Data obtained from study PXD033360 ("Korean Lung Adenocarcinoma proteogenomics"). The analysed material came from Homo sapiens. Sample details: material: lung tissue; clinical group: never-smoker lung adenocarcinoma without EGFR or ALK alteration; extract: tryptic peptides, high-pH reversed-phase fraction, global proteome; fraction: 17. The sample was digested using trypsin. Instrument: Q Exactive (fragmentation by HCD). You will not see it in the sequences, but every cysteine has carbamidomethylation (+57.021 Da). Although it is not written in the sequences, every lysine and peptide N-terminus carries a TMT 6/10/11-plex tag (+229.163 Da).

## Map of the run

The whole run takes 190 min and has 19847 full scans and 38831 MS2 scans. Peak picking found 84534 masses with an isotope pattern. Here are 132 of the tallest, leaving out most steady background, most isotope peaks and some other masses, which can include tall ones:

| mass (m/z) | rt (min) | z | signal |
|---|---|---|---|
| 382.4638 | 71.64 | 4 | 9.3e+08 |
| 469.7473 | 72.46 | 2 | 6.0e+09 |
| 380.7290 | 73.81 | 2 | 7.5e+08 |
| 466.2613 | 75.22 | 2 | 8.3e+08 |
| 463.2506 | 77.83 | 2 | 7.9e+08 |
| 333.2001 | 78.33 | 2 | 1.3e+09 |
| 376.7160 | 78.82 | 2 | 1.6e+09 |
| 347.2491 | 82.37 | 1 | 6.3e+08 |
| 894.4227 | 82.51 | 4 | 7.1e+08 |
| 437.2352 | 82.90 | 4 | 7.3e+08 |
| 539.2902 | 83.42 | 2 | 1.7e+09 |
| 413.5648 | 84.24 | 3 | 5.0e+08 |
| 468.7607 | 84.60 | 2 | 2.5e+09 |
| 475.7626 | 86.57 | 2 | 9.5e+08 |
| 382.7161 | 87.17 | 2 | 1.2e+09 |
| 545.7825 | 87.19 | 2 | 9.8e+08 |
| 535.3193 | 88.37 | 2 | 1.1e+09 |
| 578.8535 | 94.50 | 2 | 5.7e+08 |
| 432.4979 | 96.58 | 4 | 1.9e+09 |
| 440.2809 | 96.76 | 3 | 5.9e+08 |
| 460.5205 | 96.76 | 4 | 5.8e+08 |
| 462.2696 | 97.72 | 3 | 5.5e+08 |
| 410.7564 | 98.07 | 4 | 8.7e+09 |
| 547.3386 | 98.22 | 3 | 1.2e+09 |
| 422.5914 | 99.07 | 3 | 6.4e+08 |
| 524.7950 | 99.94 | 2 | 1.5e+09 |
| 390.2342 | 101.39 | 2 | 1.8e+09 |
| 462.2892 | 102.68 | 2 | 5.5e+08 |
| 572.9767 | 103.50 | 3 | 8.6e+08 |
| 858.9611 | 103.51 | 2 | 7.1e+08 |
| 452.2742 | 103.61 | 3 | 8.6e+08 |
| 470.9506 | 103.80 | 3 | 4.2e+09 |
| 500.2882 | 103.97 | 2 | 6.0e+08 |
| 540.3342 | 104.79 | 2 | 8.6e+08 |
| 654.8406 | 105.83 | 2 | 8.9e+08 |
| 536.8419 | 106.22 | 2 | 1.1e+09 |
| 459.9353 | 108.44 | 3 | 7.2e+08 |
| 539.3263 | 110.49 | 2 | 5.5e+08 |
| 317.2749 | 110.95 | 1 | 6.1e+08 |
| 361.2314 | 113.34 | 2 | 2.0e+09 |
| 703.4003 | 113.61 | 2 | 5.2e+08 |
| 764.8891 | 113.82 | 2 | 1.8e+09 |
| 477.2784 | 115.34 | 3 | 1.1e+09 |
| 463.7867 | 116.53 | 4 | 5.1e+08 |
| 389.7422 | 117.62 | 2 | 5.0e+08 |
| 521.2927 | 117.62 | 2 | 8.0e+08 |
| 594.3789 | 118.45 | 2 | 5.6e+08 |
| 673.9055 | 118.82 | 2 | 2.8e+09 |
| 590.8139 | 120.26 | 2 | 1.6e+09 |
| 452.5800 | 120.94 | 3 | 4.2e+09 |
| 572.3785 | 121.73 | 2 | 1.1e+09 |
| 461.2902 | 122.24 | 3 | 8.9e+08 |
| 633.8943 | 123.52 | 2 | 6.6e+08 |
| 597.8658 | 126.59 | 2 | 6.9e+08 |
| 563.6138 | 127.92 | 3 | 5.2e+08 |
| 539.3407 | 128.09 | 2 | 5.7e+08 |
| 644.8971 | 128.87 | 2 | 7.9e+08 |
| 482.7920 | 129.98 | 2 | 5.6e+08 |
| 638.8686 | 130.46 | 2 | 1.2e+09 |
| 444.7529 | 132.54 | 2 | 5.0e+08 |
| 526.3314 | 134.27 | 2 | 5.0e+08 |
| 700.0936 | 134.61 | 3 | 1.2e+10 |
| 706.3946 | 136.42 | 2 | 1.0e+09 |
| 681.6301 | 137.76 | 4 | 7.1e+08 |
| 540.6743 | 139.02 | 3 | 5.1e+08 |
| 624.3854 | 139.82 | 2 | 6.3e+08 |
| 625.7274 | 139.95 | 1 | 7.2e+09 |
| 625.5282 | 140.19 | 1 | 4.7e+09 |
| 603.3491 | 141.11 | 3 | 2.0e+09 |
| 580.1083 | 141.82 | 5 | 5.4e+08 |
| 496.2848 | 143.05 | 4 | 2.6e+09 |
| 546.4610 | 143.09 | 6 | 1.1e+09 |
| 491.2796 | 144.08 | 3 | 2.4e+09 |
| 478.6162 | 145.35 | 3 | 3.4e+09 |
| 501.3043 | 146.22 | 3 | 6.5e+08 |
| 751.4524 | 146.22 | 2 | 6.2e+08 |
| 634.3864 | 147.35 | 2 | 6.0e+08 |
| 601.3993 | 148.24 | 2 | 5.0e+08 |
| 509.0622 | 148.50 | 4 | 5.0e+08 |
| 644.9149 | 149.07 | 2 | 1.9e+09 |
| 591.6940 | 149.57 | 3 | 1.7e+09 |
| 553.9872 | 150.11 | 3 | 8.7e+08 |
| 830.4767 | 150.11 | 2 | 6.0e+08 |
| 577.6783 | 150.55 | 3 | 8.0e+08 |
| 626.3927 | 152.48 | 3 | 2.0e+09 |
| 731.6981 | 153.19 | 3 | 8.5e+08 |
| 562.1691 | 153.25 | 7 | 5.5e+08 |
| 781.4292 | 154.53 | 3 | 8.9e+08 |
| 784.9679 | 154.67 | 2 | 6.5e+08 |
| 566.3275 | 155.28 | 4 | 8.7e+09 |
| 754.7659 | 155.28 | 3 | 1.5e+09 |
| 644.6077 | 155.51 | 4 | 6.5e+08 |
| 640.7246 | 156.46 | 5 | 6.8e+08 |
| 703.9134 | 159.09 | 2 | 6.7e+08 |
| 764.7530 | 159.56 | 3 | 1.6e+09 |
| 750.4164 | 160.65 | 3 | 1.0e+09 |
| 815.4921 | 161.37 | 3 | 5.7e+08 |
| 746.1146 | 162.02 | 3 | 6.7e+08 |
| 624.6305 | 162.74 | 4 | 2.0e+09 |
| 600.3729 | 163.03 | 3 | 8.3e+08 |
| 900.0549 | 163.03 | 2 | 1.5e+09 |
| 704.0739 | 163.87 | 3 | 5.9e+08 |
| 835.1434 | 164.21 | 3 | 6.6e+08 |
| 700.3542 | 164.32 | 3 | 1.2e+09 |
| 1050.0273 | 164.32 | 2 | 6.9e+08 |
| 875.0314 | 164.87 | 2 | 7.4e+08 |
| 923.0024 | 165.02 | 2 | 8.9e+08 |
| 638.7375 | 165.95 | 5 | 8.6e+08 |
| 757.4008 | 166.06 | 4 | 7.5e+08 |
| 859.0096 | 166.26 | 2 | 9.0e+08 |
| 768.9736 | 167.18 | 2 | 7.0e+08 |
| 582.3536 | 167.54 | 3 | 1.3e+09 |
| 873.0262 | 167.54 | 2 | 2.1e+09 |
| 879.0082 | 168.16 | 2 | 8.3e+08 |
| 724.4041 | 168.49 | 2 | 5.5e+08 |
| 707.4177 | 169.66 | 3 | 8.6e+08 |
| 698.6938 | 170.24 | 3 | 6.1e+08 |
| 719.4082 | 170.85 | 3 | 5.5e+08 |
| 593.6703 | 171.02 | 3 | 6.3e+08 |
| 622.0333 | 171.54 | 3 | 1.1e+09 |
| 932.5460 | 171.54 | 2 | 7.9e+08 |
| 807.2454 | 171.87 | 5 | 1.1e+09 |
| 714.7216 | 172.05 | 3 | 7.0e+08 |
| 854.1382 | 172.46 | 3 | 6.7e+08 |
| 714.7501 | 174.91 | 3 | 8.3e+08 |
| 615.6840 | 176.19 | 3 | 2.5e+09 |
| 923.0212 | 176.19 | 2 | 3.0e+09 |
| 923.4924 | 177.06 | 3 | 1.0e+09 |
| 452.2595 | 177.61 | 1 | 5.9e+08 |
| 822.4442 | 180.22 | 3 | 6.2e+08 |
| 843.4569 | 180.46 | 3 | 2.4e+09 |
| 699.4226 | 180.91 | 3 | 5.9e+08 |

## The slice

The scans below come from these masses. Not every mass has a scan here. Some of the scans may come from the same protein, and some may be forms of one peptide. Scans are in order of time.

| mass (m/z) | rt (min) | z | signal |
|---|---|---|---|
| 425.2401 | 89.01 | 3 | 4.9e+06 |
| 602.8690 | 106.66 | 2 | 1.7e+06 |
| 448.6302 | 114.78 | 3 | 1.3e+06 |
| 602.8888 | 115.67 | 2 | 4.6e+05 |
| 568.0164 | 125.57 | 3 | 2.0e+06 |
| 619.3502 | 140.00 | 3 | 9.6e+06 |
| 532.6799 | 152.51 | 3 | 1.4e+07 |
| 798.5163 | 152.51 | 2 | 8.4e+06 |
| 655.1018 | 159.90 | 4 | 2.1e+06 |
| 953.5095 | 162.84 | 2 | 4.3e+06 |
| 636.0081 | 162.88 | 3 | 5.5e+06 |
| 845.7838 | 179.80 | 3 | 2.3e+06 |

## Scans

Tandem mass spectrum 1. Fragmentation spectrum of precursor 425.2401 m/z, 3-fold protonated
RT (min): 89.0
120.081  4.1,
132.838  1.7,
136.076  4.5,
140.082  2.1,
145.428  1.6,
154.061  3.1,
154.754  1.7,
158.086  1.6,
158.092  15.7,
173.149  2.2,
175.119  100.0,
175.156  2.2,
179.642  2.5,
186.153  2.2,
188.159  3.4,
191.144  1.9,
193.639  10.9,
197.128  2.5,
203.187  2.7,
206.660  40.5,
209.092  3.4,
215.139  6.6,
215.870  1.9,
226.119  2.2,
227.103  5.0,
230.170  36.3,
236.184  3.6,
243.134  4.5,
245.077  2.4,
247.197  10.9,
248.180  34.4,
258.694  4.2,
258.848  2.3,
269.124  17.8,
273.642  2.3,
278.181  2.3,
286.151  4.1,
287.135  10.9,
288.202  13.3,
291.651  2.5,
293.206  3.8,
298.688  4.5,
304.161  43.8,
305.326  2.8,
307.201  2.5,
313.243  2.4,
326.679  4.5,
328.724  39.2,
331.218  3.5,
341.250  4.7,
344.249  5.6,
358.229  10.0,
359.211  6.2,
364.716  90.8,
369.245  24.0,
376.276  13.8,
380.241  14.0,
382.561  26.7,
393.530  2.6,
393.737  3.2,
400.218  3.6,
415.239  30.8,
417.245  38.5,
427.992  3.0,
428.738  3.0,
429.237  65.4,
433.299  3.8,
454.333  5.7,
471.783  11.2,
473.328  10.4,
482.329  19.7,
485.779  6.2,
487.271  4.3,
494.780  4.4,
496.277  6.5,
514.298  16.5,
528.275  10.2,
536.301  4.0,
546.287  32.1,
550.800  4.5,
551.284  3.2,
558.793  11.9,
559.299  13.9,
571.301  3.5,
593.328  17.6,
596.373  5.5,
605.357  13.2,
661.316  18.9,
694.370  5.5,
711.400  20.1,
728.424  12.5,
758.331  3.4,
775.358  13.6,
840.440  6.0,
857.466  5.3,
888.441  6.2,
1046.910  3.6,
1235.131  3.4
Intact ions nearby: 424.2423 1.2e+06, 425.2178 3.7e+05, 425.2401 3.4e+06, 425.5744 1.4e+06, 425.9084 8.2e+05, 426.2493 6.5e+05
Peak labels: y1 +R at 175.119, y2 +E at 304.161, y3 +I at 417.245, y4 +E at 546.287, y5 +D at 661.316, y6 +N at 775.358, y7 +I at 888.441, b1(2+) +R at 193.639, b3(2+) +IN at 307.201, b4 +D at 728.424, b4(2+) at 364.716, b5 +E at 857.466, b5(2+) at 429.237, b6(2+) +I at 485.779, y1-NH3 at 158.092, y2-H2O at 286.151, y2-NH3 at 287.135, y3-NH3 at 400.218, y4-H2O at 528.275, y6-NH3 at 758.331, b2-NH3 at 482.329, b3-NH3 at 596.373, b3-NH3(2+) at 298.688, b4-NH3 at 711.400, b5-NH3 at 840.440, internal EI-CO at 215.139, internal EI at 243.134, internal DE at 245.077, tag ion at 230.170
Best candidate: RINDEIER
Assignment confidence: high

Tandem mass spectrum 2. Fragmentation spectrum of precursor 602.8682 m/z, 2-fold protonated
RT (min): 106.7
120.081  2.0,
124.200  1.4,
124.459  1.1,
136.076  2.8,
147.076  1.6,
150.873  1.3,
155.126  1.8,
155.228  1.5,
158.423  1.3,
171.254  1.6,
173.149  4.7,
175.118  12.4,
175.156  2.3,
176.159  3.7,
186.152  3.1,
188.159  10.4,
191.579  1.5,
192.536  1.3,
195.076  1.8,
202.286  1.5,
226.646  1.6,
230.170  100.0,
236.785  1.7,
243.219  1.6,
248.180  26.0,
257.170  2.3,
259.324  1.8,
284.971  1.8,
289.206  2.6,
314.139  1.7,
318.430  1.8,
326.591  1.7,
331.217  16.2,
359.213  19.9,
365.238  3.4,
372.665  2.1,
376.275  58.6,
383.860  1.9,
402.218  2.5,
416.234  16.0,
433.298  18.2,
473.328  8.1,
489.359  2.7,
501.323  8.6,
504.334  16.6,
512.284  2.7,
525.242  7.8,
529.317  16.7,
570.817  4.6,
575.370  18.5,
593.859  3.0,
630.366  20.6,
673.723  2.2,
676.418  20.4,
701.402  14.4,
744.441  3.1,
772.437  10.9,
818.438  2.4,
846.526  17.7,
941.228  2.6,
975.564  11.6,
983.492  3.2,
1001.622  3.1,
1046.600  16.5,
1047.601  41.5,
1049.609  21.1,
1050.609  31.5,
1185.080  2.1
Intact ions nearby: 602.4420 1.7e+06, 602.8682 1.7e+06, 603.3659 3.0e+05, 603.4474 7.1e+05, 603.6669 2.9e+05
Peak labels: y1 +K at 376.275, y2 +G at 433.298, y3 +A at 504.334, y4 +A at 575.370, y5 +T at 676.418, y7 +GL at 846.526, b1 +E at 359.213, b2 +G at 416.234, b3 +L at 529.317, b4 +T at 630.366, b5 +A at 701.402, b6 +A at 772.437, a1 at 331.217, a3 at 501.323, a6 at 744.441, prec-H2O(2+) at 593.859, tag ion at 230.170
Best candidate: EGLTAAGK
Assignment confidence: high

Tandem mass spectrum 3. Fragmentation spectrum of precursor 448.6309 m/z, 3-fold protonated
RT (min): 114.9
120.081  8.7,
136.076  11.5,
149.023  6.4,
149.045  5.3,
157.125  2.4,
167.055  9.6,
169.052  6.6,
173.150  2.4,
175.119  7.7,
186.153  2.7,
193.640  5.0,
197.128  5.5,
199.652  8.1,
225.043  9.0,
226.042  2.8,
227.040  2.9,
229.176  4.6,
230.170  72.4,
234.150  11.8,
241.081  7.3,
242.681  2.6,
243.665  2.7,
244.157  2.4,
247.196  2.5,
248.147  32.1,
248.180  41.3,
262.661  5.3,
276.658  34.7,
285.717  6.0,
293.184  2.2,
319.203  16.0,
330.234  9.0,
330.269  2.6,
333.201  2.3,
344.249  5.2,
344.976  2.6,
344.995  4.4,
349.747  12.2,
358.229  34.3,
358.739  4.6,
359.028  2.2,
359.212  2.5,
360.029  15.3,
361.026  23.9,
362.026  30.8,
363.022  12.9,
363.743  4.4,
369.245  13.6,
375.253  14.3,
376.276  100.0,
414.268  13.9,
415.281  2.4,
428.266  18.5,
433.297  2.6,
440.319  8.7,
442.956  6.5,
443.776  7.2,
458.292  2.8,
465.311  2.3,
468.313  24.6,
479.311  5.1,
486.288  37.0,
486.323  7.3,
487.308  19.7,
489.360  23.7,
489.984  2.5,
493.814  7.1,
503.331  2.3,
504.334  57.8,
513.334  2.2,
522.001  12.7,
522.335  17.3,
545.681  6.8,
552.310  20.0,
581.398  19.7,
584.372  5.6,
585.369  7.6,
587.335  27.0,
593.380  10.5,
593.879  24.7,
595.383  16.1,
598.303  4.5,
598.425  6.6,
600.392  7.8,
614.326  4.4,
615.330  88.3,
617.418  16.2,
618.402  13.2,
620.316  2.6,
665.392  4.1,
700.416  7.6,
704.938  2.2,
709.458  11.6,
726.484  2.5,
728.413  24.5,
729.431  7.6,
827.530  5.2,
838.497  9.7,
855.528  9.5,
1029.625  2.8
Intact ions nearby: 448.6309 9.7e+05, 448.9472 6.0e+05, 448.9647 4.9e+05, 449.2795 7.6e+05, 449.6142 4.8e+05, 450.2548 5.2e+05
Peak labels: y1 +K at 376.276, y2 +L at 489.360, y3 +E at 618.402, b1(2+) +R at 193.640, b3 +VL at 598.425, b4 +Q at 726.484, b4(2+) at 363.743, b5 +E at 855.528, b5(2+) at 428.266, y3-H2O at 600.392, y4-NH3 at 729.431, b2-NH3 at 468.313, b3-NH3 at 581.398, b4-NH3 at 709.458, b5-NH3 at 838.497, a5 at 827.530, prec-NH3(3+) at 442.956, tag ion at 230.170
Best candidate: RVLQELK
Assignment confidence: fairly high

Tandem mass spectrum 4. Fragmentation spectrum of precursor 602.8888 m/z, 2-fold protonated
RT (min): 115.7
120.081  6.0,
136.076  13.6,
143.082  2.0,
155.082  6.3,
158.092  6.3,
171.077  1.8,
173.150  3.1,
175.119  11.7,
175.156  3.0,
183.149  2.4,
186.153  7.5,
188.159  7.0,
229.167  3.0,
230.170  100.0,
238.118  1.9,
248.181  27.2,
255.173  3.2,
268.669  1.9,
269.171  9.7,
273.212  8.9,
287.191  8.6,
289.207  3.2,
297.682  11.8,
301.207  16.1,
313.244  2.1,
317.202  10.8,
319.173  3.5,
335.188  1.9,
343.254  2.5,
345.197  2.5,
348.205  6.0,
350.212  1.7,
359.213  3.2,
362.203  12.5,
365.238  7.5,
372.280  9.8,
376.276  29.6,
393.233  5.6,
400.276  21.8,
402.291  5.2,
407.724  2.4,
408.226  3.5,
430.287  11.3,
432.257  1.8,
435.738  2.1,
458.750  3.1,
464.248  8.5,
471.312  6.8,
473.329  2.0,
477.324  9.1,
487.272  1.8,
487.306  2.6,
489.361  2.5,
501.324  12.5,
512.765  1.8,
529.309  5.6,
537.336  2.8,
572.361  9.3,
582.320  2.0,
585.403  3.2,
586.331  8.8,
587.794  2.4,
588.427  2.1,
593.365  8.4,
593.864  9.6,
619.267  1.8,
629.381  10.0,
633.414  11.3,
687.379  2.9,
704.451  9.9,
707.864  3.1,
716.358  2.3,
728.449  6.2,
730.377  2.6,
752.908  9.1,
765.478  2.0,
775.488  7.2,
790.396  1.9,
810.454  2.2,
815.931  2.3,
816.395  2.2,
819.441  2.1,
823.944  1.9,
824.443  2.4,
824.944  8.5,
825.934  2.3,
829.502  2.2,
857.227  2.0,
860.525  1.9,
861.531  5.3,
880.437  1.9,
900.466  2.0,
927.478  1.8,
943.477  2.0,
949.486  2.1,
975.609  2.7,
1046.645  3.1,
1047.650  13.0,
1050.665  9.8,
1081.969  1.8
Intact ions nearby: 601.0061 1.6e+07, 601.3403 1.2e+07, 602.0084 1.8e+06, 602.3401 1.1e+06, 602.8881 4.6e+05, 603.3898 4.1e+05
Peak labels: y1 +K at 376.276, y2 +T at 477.324, y4 +GV at 633.414, y5 +A at 704.451, y6 +A at 775.488, b1 +S at 317.202, b2 +L at 430.287, b3 +A at 501.324, b4 +A at 572.361, b5 +G at 629.381, b6 +V at 728.449, b7 +T at 829.502, a1 at 289.207, a2 at 402.291, a3 at 473.329, tag ion at 230.170
Best candidate: SLAAGVTK
Assignment confidence: high

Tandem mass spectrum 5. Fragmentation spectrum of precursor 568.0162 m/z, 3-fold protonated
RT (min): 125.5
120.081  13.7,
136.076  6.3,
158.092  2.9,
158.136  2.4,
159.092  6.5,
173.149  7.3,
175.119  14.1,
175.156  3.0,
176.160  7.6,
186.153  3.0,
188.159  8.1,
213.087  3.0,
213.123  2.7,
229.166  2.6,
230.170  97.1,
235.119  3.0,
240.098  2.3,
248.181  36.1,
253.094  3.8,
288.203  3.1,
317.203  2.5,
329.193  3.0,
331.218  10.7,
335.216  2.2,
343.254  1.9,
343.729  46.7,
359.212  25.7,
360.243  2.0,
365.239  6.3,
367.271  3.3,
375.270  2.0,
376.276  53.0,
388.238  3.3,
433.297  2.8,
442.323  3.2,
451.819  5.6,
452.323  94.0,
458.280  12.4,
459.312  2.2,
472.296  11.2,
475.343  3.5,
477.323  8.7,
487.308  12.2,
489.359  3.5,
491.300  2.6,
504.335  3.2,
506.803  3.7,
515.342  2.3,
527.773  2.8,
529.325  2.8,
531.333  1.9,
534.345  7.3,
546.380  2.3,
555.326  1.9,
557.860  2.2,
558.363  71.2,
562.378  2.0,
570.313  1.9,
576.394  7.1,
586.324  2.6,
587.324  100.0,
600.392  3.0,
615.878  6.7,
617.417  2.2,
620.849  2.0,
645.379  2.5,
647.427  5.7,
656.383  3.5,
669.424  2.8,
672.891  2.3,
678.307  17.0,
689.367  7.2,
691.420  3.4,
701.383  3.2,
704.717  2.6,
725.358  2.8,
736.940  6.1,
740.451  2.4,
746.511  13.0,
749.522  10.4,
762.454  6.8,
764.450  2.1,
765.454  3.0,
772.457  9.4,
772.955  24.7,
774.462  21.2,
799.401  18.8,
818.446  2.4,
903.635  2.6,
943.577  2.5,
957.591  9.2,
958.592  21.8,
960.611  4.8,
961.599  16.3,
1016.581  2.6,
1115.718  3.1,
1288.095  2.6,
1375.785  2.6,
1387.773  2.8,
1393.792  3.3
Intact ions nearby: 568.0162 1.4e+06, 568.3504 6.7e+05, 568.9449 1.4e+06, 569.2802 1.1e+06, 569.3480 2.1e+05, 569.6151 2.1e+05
Peak labels: y1 +K at 376.276, y2(2+) +K at 367.271, y4 +GL at 903.635, y4(2+) at 452.323, y6 +PD at 1115.718, y6(2+) at 558.363, y7(2+) +D at 615.878, b1 +E at 359.212, b2 +L at 472.296, b3 +D at 587.324, b5 +PD at 799.401, a1 at 331.218, internal PDGLK at 740.451, tag ion at 230.170
Best candidate: ELDPDGLKK
Assignment confidence: fairly high

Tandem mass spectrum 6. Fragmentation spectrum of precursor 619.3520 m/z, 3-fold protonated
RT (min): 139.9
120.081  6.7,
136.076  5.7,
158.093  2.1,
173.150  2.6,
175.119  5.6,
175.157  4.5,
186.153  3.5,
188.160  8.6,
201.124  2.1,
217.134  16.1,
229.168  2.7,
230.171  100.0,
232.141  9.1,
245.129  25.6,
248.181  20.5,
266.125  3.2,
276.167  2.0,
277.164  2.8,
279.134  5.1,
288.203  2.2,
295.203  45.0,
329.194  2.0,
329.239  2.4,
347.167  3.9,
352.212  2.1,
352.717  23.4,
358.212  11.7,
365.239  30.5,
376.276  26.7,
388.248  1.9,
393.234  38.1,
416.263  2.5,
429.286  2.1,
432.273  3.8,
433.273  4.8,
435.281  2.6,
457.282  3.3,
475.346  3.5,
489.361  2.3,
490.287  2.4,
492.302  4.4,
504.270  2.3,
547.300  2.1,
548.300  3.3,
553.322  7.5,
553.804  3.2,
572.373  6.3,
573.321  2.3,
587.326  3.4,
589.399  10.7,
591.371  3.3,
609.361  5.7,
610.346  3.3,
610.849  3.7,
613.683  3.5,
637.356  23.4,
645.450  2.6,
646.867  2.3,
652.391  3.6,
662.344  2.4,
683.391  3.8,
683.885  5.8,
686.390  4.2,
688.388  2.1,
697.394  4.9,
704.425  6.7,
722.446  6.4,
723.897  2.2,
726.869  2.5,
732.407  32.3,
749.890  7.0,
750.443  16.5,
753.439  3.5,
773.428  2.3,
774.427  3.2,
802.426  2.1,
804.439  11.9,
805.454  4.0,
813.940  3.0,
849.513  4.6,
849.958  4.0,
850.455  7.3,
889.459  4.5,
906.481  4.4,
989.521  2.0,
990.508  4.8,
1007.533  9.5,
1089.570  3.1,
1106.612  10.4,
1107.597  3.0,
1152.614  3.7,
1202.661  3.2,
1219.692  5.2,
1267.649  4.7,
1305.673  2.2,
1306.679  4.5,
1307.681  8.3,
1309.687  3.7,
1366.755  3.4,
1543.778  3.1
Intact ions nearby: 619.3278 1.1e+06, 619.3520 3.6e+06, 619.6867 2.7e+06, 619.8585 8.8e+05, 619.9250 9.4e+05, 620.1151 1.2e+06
Peak labels: y1 +K at 376.276, y3 +GR at 589.399, y3(2+) at 295.203, y4 +D at 704.425, y4(2+) at 352.717, y6 +SD at 906.481, y7 +T at 1007.533, y7(2+) at 504.270, y8 +V at 1106.612, y8(2+) at 553.804, y9 +I at 1219.692, y9(2+) at 610.346, y10 +F at 1366.755, y10(2+) at 683.885, y11(2+) +P at 732.407, b1 +Y at 393.234, b2 +P at 490.287, b3 +F at 637.356, b4 +I at 750.443, b5 +V at 849.513, b8 +TSD at 1152.614, b9 +D at 1267.649, y3-NH3 at 572.373, y5-NH3 at 802.426, y6-NH3 at 889.459, y7-H2O at 989.521, y7-NH3 at 990.508, y8-NH3 at 1089.570, y9-NH3 at 1202.661, y11-NH3(2+) at 723.897, a1 at 365.239, a3 at 609.361, a4 at 722.446, internal VT at 201.124, internal PF-CO at 217.134, internal PF at 245.129, internal PFI at 358.212, internal PFIV at 457.282, F immonium at 120.081, Y immonium at 136.076, tag ion at 230.171, y9(2+)+i at 610.849
Best candidate: YPFIVTSDDGRK
Assignment confidence: fairly high

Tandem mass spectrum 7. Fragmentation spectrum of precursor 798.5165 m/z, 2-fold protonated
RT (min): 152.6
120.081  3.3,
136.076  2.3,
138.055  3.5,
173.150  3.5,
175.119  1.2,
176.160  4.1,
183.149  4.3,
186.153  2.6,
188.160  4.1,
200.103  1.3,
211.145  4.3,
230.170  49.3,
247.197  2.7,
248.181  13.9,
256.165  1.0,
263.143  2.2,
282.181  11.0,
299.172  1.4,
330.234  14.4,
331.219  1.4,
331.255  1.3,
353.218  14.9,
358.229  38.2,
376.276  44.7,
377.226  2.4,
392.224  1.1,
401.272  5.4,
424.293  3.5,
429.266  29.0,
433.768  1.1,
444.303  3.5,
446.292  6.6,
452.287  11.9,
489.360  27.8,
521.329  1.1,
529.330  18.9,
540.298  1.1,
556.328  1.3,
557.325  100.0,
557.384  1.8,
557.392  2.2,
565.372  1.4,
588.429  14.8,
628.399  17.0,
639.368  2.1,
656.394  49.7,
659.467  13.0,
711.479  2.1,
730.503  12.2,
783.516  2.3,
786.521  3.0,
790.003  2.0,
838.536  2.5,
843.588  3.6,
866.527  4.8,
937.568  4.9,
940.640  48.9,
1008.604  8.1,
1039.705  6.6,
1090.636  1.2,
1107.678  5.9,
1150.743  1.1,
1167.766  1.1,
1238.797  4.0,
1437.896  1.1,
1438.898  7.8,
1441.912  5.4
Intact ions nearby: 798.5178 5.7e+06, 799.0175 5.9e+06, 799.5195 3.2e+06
Peak labels: y1 +K at 376.276, y2 +I at 489.360, y3 +V at 588.429, y4 +A at 659.467, y5 +A at 730.503, y6 +L at 843.588, y7 +P at 940.640, y8 +V at 1039.705, y9 +Q at 1167.766, y10 +A at 1238.797, b1 +Q at 358.229, b2 +A at 429.266, b3 +Q at 557.325, b4 +V at 656.394, b6 +PL at 866.527, b7 +A at 937.568, b8 +A at 1008.604, b9 +V at 1107.678, y9-NH3 at 1150.743, b3-NH3 at 540.298, b4-NH3 at 639.368, a1 at 330.234, a2 at 401.272, a3 at 529.330, a4 at 628.399, a6 at 838.536, prec-NH3(2+) at 790.003, internal PL-CO at 183.149, internal AQ at 200.103, internal PL at 211.145, internal LAA at 256.165, internal PLA at 282.181, internal AQV at 299.172, internal PLAA at 353.218, internal PLAAV at 452.287, internal PLAAVI at 565.372, tag ion at 230.170
Best candidate: QAQVPLAAVIK
Assignment confidence: high

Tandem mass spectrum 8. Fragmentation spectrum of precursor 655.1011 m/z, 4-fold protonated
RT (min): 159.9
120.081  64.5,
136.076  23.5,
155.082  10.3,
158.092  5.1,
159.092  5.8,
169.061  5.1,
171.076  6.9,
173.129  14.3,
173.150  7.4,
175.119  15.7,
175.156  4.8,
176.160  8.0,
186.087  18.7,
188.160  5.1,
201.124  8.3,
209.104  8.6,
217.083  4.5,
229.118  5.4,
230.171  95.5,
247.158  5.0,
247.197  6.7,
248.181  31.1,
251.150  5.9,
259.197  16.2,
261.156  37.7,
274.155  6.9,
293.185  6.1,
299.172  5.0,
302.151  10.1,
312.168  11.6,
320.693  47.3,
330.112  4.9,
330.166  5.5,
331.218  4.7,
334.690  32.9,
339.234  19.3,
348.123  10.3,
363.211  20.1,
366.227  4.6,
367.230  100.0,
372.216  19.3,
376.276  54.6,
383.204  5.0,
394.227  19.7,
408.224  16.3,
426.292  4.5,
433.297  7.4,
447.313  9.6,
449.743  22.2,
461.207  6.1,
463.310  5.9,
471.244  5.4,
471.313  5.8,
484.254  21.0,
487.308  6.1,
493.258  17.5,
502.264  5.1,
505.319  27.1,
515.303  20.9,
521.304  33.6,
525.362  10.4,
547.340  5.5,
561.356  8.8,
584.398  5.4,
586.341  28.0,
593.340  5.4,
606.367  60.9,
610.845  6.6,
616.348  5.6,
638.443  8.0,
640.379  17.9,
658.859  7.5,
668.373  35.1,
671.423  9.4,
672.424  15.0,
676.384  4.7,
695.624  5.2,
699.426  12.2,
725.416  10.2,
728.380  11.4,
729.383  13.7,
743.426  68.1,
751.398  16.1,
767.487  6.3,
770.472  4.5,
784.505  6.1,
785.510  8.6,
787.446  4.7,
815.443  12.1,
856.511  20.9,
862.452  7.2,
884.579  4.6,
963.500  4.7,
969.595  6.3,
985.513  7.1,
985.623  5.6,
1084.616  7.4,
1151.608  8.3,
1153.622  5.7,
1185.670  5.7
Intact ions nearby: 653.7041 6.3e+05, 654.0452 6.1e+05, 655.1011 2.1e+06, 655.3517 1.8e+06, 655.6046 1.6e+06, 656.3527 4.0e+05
Peak labels: y1 +K at 376.276, y2 +E at 505.319, y3 +T at 606.367, y4 +H at 743.426, y4(2+) at 372.216, y5 +I at 856.511, y6 +L at 969.595, y7 +D at 1084.616, y8 +T at 1185.670, y8(2+) at 593.340, y9(2+) +M at 658.859, y11(2+) +GQ at 751.398, b1 +H at 367.230, b3 +PG at 521.304, b3(2+) at 261.156, b4 +F at 668.373, b4(2+) at 334.690, b5 +F at 815.443, b5(2+) at 408.224, b7(2+) +TS at 502.264, y2-H2O at 487.308, y4-H2O at 725.416, y4-H2O(2+) at 363.211, b6-H2O(2+) at 449.743, b7-H2O at 985.513, b7-H2O(2+) at 493.258, a1 at 339.234, a4 at 640.379, a5 at 787.446, internal PG at 155.082, internal GQ-CO at 158.092, internal SI-CO at 173.129, internal GQ at 186.087, internal SI at 201.124, internal TD at 217.083, internal DL at 229.118, internal IH at 251.150, internal IGQ at 299.172, internal PGF at 302.151, internal MTD-H2O at 330.112, internal TDL at 330.166, internal MTD at 348.123, internal MTDL at 461.207, F immonium at 120.081, tag ion at 230.171
Best candidate: HPGFFTSIGQMTDLIHTEK
Assignment confidence: high

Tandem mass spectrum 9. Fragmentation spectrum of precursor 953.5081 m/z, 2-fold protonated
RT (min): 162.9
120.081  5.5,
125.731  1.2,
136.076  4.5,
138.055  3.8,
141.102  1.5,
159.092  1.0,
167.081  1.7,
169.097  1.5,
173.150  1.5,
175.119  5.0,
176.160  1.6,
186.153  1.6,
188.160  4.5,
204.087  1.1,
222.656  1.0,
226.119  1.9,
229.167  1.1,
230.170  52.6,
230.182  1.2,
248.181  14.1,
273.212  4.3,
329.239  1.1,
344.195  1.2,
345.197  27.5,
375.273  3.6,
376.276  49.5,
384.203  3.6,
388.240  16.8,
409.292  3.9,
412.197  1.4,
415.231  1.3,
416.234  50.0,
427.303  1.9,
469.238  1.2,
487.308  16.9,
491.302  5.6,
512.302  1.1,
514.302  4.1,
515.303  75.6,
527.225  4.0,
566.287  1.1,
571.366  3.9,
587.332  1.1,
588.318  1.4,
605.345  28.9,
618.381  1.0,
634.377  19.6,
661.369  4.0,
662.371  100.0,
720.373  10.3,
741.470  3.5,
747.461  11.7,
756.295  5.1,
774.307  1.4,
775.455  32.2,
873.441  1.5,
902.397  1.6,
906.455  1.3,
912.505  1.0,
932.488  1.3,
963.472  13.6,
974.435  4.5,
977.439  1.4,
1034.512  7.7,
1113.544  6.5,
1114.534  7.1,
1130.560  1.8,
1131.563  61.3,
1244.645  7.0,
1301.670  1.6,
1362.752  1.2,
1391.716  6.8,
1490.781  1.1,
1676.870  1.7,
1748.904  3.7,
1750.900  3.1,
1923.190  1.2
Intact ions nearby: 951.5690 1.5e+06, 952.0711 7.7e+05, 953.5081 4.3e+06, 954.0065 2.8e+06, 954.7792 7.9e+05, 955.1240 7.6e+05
Peak labels: y1 +K at 376.276, y2 +D at 491.302, y3 +N at 605.345, y4 +D at 720.373, y5 +W at 906.455, y6 +G at 963.472, y7 +A at 1034.512, y8 +P at 1131.563, y8(2+) at 566.287, y9 +I at 1244.645, y10 +F at 1391.716, y11 +V at 1490.781, b1 +D at 345.197, b2 +A at 416.234, b3 +V at 515.303, b4 +F at 662.371, b5 +I at 775.455, b10 at 1301.670, y3-H2O at 587.332, y3-NH3 at 588.318, y8-H2O at 1113.544, y8-NH3 at 1114.534, a2 at 388.240, a3 at 487.308, a4 at 634.377, a5 at 747.461, internal PA-CO at 141.102, internal PA at 169.097, internal PAG at 226.119, internal PAGW at 412.197, internal PAGWD at 527.225, F immonium at 120.081, W immonium at 159.092, tag ion at 230.170
Best candidate: DAVFIPAGWDNDK
Assignment confidence: high

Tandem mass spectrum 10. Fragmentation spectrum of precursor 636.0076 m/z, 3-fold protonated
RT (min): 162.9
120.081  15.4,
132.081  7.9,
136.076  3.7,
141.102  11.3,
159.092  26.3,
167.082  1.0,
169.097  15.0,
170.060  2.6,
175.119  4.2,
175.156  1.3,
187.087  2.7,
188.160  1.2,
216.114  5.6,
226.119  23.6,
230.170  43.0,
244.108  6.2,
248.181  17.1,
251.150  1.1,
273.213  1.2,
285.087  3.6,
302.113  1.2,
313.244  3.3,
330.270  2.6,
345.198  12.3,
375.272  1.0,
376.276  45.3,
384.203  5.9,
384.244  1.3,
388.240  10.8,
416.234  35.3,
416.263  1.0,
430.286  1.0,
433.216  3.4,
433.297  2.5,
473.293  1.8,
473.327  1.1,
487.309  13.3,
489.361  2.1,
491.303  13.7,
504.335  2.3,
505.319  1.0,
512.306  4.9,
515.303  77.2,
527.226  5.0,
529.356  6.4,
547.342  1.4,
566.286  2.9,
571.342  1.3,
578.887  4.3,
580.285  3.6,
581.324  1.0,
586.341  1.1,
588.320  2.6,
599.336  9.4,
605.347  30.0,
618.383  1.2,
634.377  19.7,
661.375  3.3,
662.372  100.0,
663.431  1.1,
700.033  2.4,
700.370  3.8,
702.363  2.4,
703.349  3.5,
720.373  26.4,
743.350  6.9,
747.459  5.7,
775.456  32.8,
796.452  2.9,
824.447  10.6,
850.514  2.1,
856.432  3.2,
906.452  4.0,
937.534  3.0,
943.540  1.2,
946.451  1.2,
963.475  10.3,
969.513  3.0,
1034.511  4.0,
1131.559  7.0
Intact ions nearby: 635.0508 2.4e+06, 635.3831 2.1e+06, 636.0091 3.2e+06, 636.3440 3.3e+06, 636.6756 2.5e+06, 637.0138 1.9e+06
The same neutral mass as scan 9, at another charge and at about the same time. Shared peaks include scan 9's y2, y3, y4, y5, y6, y7, y8 and y8(2+).
Peak labels: y1 +K at 376.276, y2 +D at 491.303, y3 +N at 605.347, y4 +D at 720.373, y5 +W at 906.452, y6 +G at 963.475, y7 +A at 1034.511, y8 +P at 1131.559, y8(2+) at 566.286, b1 +D at 345.198, b2 +A at 416.234, b3 +V at 515.303, b4 +F at 662.372, b5 +I at 775.456, b7 +PA at 943.540, y2-H2O at 473.293, y3-NH3 at 588.320, y4-H2O at 702.363, y4-NH3 at 703.349, y6-NH3 at 946.451, a2 at 388.240, a3 at 487.309, a4 at 634.377, a5 at 747.459, internal PA-CO at 141.102, internal PA at 169.097, internal GW-CO at 216.114, internal PAG at 226.119, internal GW at 244.108, internal WD at 302.113, internal PAGWD at 527.226, F immonium at 120.081, W immonium at 159.092, tag ion at 230.170
Best candidate: DAVFIPAGWDNDK
Assignment confidence: high

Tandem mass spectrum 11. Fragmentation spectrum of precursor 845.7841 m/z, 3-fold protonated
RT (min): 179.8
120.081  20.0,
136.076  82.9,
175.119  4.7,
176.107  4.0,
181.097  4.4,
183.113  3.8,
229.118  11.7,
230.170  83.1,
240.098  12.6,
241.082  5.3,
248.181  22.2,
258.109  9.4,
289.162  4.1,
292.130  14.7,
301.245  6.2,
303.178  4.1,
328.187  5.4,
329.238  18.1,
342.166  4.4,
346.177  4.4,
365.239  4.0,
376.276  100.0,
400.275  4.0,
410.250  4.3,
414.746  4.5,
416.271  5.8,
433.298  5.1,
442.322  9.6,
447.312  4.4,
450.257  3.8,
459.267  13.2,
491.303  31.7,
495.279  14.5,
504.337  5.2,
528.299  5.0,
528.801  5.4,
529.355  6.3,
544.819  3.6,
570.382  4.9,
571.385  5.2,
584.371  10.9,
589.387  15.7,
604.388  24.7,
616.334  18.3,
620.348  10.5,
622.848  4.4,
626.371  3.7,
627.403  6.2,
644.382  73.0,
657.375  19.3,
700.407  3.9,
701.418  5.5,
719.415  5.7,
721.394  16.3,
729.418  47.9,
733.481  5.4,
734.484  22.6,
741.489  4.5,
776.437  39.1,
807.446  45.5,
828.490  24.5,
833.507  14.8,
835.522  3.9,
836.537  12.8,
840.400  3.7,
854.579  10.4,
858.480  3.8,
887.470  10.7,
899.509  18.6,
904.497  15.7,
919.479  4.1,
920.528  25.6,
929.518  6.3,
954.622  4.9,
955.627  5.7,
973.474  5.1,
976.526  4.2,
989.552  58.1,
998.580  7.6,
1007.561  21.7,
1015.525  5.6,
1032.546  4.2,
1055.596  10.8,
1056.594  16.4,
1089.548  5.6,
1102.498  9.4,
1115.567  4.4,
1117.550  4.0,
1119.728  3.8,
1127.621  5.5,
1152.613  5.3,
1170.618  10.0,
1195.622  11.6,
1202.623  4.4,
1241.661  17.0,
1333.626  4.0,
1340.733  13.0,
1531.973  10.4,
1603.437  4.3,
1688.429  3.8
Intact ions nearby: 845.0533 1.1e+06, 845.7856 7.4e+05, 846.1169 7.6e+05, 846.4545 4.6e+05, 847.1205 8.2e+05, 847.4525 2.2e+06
Peak labels: y1 +K at 376.276, y2 +D at 491.303, y3 +L at 604.388, y4 +D at 719.415, y5 +G at 776.437, y6 +Q at 904.497, y7 +Q at 1032.546, y8 +Y at 1195.622, b2 +SV at 416.271, b3 +L at 529.355, b4 +D at 644.382, b5 +Y at 807.446, b6 +L at 920.528, b7 +S at 1007.561, b8 +Y at 1170.618, b9 +A at 1241.661, b10 +V at 1340.733, y6-NH3 at 887.470, y7-NH3 at 1015.525, b4-H2O at 626.371, b7-H2O at 989.552, b8-H2O at 1152.613, internal LD at 229.118, internal YQ at 292.130, internal VLD at 328.187, Y immonium at 136.076, tag ion at 230.170
Best candidate: SVLDYLSYAVYQQGDLDK
Assignment confidence: high

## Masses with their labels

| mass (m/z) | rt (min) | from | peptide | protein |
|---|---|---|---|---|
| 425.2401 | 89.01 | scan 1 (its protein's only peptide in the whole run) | RINDEIER | GNAQ (rests on one peptide) |
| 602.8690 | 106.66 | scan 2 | EGLTAAGK | OS9 |
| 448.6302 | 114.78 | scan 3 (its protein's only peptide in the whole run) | RVLQELK | VEZT (rests on one peptide) |
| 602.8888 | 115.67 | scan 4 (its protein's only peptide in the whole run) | SLAAGVTK | GAREM1 (rests on one peptide) |
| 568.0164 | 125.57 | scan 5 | ELDPDGLKK | OS9 |
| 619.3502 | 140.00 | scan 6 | YPFIVTSDDGRK | NT5E |
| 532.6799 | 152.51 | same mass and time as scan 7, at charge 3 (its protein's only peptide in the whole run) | QAQVPLAAVIK | SEC24C (rests on one peptide) |
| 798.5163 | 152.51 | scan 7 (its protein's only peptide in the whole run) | QAQVPLAAVIK | SEC24C (rests on one peptide) |
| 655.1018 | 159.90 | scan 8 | HPGFFTSIGQMTDLIHTEK | P4HA1 |
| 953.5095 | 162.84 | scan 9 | DAVFIPAGWDNDK | DYNC1LI1 |
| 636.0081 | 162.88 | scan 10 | DAVFIPAGWDNDK | DYNC1LI1 |
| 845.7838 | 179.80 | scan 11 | SVLDYLSYAVYQQGDLDK | P4HA1 |

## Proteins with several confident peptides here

- Scans 2 and 5: 2 peptides of Protein OS-9 (OS9, Q13438). These scans cover residues 474-482 and 583-590 of its 667 residues.
- Scans 8 and 11: 2 peptides of Prolyl 4-hydroxylase subunit alpha-1 (P4HA1, P13674). These scans cover residues 18-36 and 206-223 of its 534 residues.